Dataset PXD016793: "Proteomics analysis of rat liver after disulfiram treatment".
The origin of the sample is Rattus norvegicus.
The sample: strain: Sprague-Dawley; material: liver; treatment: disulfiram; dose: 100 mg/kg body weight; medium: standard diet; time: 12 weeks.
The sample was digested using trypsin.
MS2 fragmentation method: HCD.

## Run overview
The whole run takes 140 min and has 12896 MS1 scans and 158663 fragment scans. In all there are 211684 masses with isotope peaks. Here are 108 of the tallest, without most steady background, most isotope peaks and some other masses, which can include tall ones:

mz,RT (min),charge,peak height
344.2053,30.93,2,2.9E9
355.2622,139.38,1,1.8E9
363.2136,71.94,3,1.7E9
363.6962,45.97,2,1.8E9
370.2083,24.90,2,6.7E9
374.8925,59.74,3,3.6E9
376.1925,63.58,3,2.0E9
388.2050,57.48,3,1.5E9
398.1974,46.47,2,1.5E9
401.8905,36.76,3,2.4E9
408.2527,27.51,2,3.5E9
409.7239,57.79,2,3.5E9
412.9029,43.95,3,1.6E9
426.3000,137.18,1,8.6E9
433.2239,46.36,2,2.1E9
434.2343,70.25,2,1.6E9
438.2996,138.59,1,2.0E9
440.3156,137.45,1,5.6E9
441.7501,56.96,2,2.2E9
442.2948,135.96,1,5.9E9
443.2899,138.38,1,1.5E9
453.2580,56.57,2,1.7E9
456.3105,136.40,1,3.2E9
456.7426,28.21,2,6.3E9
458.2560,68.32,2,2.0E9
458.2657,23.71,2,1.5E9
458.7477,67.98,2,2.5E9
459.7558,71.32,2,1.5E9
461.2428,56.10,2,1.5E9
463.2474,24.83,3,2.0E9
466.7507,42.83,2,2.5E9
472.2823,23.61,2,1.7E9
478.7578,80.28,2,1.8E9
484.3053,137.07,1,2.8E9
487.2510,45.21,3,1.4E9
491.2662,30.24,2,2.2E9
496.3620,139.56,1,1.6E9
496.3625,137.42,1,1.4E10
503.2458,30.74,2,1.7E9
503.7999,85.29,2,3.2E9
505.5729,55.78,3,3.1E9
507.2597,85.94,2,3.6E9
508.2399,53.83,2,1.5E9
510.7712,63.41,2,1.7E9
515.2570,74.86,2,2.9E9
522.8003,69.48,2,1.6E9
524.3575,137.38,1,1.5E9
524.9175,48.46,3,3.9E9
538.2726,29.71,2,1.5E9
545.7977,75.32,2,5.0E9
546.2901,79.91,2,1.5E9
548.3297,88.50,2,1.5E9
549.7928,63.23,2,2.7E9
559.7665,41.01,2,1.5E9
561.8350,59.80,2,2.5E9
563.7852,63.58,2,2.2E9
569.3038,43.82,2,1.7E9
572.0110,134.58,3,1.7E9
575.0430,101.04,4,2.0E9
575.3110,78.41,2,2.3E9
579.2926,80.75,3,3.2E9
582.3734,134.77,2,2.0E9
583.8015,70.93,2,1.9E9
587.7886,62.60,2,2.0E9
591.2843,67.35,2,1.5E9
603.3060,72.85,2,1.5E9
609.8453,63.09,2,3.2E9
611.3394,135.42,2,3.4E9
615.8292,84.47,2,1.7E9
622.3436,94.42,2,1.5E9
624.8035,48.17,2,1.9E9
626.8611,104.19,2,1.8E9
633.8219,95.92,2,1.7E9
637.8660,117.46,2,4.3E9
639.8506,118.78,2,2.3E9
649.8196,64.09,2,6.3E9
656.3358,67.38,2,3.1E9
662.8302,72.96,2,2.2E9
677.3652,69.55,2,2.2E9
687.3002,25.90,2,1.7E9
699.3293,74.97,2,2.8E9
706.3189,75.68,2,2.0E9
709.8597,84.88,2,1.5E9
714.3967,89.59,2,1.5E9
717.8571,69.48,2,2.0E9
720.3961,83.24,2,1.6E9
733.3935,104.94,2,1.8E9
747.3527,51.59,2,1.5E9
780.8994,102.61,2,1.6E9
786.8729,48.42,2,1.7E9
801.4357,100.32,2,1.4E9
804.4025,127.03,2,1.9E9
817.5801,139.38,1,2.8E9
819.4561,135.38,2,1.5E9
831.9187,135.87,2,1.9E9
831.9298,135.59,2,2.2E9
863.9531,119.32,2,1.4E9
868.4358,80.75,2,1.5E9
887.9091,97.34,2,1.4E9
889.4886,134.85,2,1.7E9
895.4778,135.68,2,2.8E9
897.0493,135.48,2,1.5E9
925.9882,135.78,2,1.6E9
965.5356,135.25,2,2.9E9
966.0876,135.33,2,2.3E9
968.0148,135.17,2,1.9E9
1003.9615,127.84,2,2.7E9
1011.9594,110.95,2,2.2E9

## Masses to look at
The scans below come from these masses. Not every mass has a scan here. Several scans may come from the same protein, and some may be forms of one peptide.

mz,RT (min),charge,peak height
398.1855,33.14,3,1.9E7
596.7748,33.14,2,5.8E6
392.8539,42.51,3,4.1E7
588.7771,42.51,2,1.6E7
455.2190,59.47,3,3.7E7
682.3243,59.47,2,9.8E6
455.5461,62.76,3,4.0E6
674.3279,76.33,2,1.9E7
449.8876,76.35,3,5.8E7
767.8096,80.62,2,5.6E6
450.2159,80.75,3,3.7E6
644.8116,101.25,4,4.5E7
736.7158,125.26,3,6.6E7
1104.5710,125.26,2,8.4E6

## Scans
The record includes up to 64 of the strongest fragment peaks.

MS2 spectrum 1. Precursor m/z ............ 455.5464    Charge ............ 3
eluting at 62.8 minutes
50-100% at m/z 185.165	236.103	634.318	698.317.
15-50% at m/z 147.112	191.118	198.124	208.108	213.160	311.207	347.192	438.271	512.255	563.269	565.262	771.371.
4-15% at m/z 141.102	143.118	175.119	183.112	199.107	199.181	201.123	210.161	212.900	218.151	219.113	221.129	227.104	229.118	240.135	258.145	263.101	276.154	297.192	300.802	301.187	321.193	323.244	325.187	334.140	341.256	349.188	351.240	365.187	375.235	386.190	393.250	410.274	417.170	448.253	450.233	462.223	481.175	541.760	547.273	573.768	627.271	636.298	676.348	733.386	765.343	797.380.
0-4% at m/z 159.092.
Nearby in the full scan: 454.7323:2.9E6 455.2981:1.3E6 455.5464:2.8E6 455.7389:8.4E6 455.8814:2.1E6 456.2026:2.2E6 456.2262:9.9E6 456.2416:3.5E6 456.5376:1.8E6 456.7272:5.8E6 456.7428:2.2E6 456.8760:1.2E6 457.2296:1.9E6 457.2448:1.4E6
Rank 1: AFDLM(ox)HSGN(deam)SIR (probable, 95%)
Protein: Alcohol dehydrogenase class-3 (Adh5, P12711)
Ion assignments:
- 175.119: y1
- 191.118: a2
- 219.113: b2
- 334.140: b3
- 375.235: y3
- 386.190: y7(2+)
- 547.273: y5
- 565.262: y10-17(2+)
- 573.768: y10(2+)
- 634.318: y6
- 771.371: y7

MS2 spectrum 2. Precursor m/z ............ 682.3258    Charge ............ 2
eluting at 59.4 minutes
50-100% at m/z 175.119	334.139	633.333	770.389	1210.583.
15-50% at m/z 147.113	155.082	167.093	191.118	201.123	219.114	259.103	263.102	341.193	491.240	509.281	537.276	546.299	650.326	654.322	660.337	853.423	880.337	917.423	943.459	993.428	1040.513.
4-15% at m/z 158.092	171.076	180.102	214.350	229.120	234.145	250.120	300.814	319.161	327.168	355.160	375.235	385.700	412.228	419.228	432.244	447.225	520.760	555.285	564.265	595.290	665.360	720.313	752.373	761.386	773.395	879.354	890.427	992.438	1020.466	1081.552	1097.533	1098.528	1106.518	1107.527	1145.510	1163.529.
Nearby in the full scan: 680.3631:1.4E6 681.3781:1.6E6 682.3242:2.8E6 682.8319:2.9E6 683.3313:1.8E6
Compared with scan 1, the neutral mass is about 0.98 Da lighter. Shared peaks include scan 1's b2, b3, y1 and y3. Shifted by that mass, divided by the ion's charge: scan 1's y5 to 546.299, y6 to 633.333, y7 to 770.389, y7(2+) to 385.700.
Rank 1: AFDLM(ox)HSGNSIR (secure, 99%)
Protein: Alcohol dehydrogenase class-3 (Adh5, P12711)
Ion assignments:
- 158.092: y1-17
- 175.119: y1
- 191.118: a2
- 219.114: b2
- 259.103: int SGN
- 334.139: b3
- 375.235: y3
- 385.700: y7(2+)
- 419.228: a4
- 447.225: b4
- 546.299: y5
- 564.265: y10-18(2+)
- 633.333: y6
- 650.326: prec-64(2+)
- 752.373: y7-18
- 770.389: y7
- 853.423: y8-64
- 917.423: y8

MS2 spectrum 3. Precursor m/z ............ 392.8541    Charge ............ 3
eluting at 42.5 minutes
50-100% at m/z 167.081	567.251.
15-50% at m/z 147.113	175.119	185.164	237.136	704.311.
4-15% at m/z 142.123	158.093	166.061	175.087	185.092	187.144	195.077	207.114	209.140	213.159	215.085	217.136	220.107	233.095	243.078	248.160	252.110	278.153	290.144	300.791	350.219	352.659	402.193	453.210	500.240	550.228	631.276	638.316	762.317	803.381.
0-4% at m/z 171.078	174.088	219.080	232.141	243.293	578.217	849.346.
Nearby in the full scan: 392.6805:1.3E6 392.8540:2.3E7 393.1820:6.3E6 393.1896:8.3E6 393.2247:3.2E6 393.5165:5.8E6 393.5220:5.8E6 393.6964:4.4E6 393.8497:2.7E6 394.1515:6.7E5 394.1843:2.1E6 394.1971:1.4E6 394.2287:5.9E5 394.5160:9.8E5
Rank 1: EMIVHNYDR (secure, 99%)
Protein: Microsomal triglyceride transfer protein large subunit (Mttp, D4A1W8)
Ion assignments:
- 158.093: y1-17
- 175.119: y1
- 233.095: a2
- 243.078: b2-18
- 290.144: y2
- 350.219: int IVH
- 352.659: y5(2+)
- 402.193: y6(2+)
- 453.210: y3
- 550.228: y4-17
- 567.251: y4
- 704.311: y5
- 803.381: y6

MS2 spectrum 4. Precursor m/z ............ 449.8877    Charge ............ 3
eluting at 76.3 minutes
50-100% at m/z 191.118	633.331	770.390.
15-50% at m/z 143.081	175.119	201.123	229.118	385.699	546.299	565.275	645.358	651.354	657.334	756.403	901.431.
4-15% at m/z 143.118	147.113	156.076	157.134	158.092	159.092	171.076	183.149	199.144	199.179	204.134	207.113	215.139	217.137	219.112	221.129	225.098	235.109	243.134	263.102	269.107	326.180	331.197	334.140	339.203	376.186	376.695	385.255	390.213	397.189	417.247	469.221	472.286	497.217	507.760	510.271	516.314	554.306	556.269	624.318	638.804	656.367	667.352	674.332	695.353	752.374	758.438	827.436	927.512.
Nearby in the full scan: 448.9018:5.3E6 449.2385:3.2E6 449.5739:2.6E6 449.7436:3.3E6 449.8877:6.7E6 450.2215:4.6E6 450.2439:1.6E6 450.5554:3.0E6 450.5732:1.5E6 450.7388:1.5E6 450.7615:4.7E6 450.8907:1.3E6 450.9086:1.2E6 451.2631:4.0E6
Relative to scan 2, this peptide measures about 16.00 Da lighter. Shared peaks include that scan's b2, b3, y1, y5, y6, y7 and y7(2+). Shifted by that mass: that scan's y8 to 901.431.
Rank 1: AFDLMHSGNSIR (secure, 99%)
Protein: Alcohol dehydrogenase class-3 (Adh5, P12711)
Ion assignments:
- 158.092: y1-17
- 175.119: y1
- 191.118: a2
- 201.123: int SI
- 219.112: b2
- 225.098: int HS
- 229.118: int DL
- 235.109: int FD-28
- 263.102: int FD
- 269.107: int MH
- 334.140: b3
- 376.186: int FDL
- 376.695: y7-18(2+)
- 385.699: y7(2+)
- 469.221: int LMHS
- 497.217: int DLMH
- 507.760: y9(2+)
- 546.299: y5
- 556.269: y10-18(2+)
- 565.275: y10(2+)
- 633.331: y6
- 638.804: y11(2+)
- 674.332: prec(2+)
- 752.374: y7-18
- 770.390: y7
- 901.431: y8

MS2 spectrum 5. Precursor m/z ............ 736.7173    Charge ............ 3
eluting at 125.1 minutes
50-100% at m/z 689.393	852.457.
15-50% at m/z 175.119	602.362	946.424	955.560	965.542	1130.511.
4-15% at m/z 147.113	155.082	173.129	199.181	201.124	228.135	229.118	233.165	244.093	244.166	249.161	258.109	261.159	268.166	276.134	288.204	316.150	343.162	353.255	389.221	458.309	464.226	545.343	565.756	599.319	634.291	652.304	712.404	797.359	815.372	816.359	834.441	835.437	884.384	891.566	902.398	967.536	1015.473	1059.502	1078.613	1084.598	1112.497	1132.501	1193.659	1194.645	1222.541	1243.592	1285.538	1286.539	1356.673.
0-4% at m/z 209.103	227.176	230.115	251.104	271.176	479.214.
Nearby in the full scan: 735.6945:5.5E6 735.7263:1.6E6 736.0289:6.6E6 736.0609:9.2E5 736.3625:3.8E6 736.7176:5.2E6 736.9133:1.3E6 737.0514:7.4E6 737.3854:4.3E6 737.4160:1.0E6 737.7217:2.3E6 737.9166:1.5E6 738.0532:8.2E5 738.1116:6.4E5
Rank 1: SPHAASTYSLDILYSGSGILR (secure, 99%)
Protein: Microsomal triglyceride transfer protein large subunit (Mttp, D4A1W8)
Ion assignments:
- 173.129: int SL-28
- 175.119: y1
- 199.181: int IL-28
- 201.124: int SL
- 209.103: int HA
- 227.176: int IL
- 229.118: int LD
- 230.115: int AAS
- 251.104: int YS
- 271.176: y2-17
- 276.134: b6(2+)
- 288.204: y2
- 316.150: int SLD
- 458.309: y4
- 464.226: b5
- 479.214: int YSLD
- 545.343: y5
- 565.756: b11(2+)
- 602.362: y6
- 634.291: b7-18
- 652.304: b7
- 689.393: y7
- 797.359: b8-18
- 815.372: b8
- 834.441: y8-18
- 835.437: y8-17
- 852.457: y8
- 884.384: b9-18
- 902.398: b9
- 965.542: y9
- 1015.473: b10
- 1078.613: y10
- 1112.497: b11-18
- 1130.511: b11
- 1193.659: y11
- 1243.592: b12
- 1356.673: b13

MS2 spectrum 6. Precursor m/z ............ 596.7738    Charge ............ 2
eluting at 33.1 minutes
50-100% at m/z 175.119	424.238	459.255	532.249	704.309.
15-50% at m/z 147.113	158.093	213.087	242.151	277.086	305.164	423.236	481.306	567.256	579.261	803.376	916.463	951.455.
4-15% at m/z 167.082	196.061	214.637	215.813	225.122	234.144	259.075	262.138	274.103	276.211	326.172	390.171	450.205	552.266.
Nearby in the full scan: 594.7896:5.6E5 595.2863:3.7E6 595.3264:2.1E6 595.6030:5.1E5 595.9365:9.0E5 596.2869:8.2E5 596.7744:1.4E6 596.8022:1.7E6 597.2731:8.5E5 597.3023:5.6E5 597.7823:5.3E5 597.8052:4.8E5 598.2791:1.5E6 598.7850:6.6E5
Against scan 3, the neutral mass is about 15.99 Da heavier. Shared peaks include scan 3's y1, y4, y5 and y6.
Rank 1: EM(ox)IVHNYDR (secure, 99%)
Protein: Microsomal triglyceride transfer protein large subunit (Mttp, D4A1W8)
Ion assignments:
- 158.093: y1-17
- 175.119: y1
- 213.087: b2-64
- 259.075: b2-18
- 277.086: b2
- 326.172: b3-64
- 390.171: b3
- 532.249: y8(2+)
- 567.256: y4
- 704.309: y5
- 803.376: y6
- 916.463: y7

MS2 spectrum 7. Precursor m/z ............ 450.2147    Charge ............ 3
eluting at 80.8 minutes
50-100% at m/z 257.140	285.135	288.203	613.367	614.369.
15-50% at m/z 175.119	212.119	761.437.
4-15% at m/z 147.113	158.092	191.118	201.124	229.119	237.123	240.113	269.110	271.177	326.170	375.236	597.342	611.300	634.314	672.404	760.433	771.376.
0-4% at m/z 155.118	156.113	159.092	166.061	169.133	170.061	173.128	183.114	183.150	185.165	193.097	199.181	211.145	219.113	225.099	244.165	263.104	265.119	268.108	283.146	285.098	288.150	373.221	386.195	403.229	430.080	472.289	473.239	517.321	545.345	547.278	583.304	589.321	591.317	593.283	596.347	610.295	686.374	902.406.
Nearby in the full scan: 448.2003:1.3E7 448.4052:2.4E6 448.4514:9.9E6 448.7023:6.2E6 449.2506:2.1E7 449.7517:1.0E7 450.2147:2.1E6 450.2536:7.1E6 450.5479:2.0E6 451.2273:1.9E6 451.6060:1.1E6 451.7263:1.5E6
Relative to scan 4, the neutral mass is about 0.98 Da heavier. Recurring here: that scan's b2 and y1. Moved by the same mass, divided by the ion's charge: scan 4's y5 to 547.278, y6 to 634.314, y7 to 771.376, y7(2+) to 386.195, y8 to 902.406.
Rank 1: AFDLMHSGN(deam)SIR (secure, 98%)
Protein: Alcohol dehydrogenase class-3 (Adh5, P12711)
Ion assignments:
- 158.092: y1-17
- 175.119: y1
- 191.118: a2
- 219.113: b2
- 237.123: y4-17(2+)
- 271.177: y2-17
- 288.203: y2
- 375.236: y3
- 386.195: y7(2+)
- 473.239: y4-17
- 547.278: y5
- 634.314: y6
- 771.376: y7
- 902.406: y8

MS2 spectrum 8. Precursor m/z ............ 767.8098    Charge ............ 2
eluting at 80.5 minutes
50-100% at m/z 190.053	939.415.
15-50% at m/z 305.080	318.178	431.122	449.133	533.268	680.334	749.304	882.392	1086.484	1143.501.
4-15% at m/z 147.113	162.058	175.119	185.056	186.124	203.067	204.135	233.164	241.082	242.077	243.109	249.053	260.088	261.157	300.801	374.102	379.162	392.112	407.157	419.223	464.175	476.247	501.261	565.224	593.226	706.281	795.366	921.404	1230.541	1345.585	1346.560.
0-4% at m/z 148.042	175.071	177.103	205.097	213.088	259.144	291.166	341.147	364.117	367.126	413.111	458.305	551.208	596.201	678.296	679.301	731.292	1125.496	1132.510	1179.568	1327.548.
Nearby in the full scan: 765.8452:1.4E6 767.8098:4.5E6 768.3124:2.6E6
Rank 1: (ac)-M(ox)DSGFGSDFGGTGGGK (secure, 99%)
Protein: Mitochondrial import inner membrane translocase subunit Tim13 (Timm13, P62076)
Ion assignments:
- 147.113: y1
- 162.058: a1
- 175.071: int DS-28
- 177.103: int GF-28
- 185.056: int DS-18
- 186.124: y2-18
- 190.053: b1
- 203.067: int DS
- 204.135: y2
- 205.097: int GF
- 241.082: b2-64
- 242.077: int DSG-18
- 260.088: int DSG
- 261.157: y3
- 305.080: b2
- 318.178: y4
- 364.117: a3
- 374.102: b3-18
- 392.112: b3
- 407.157: int DSGF
- 419.223: y5
- 431.122: b4-18
- 449.133: b4
- 476.247: y6
- 533.268: y7
- 596.201: b5
- 680.334: y8
- 795.366: y9
- 882.392: y10
- 921.404: y11-18
- 939.415: y11
- 1086.484: y12
- 1125.496: y13-18
- 1143.501: y13
- 1230.541: y14
- 1327.548: y15-18

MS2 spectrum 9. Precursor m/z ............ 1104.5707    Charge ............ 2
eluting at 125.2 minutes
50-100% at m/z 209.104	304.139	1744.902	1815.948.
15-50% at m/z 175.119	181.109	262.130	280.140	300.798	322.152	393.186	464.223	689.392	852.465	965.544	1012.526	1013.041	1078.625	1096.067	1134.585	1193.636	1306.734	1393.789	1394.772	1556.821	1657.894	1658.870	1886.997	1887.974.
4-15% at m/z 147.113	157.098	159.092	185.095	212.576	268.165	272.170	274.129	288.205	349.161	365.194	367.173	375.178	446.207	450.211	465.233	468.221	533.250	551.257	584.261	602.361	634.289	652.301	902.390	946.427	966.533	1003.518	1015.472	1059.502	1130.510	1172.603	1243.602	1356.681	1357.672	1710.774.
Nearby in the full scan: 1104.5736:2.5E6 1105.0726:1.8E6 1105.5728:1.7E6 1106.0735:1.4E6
The same neutral mass as scan 5, at another charge and at about the same time. Recurring here: that scan's y1, y2, y6, y7, y8, y9, y10 and y11.
Rank 1: SPHAASTYSLDILYSGSGILR (secure, 99%)
Protein: Microsomal triglyceride transfer protein large subunit (Mttp, D4A1W8)
Ion assignments:
- 157.098: a2
- 175.119: y1
- 181.109: int HA-28
- 185.095: b2
- 209.104: int HA
- 280.140: int HAA
- 288.205: y2
- 304.139: b3-18
- 322.152: b3
- 365.194: a4
- 367.173: int HAAS
- 375.178: b4-18
- 393.186: b4
- 446.207: b5-18
- 464.223: b5
- 465.233: int TYSL
- 533.250: b6-18
- 551.257: b6
- 602.361: y6
- 634.289: b7-18
- 652.301: b7
- 689.392: y7
- 852.465: y8
- 902.390: b9
- 965.544: y9
- 1003.518: y19-18(2+)
- 1012.526: y19(2+)
- 1015.472: b10
- 1078.625: y10
- 1096.067: prec-17(2+)
- 1130.510: b11
- 1193.636: y11
- 1243.602: b12
- 1306.734: y12
- 1356.681: b13
- 1393.789: y13
- 1556.821: y14
- 1657.894: y15
- 1744.902: y16
- 1815.948: y17
- 1886.997: y18

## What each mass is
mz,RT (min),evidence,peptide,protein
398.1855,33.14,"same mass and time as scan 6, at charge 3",EM(ox)IVHNYDR,Mttp
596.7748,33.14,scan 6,EM(ox)IVHNYDR,Mttp
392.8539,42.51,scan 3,EMIVHNYDR,Mttp
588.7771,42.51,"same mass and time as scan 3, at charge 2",EMIVHNYDR,Mttp
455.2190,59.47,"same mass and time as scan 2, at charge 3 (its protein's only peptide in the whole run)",AFDLM(ox)HSGNSIR,Adh5 (rests on one peptide)
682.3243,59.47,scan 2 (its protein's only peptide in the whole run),AFDLM(ox)HSGNSIR,Adh5 (rests on one peptide)
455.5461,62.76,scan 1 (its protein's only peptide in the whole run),AFDLM(ox)HSGN(deam)SIR,Adh5 (rests on one peptide)
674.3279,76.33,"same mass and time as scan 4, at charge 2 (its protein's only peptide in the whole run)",AFDLMHSGNSIR,Adh5 (rests on one peptide)
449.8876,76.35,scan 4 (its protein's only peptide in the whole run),AFDLMHSGNSIR,Adh5 (rests on one peptide)
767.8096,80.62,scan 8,(ac)-M(ox)DSGFGSDFGGTGGGK,Timm13
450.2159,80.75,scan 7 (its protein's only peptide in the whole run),AFDLMHSGN(deam)SIR,Adh5 (rests on one peptide)
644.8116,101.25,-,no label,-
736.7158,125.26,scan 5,SPHAASTYSLDILYSGSGILR,Mttp
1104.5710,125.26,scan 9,SPHAASTYSLDILYSGSGILR,Mttp

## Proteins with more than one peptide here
- Scans 3, 5, 6 and 9: 2 peptides of Microsomal triglyceride transfer protein large subunit (Mttp, D4A1W8). These scans cover residues 599-607 and 624-644 of its 896 residues.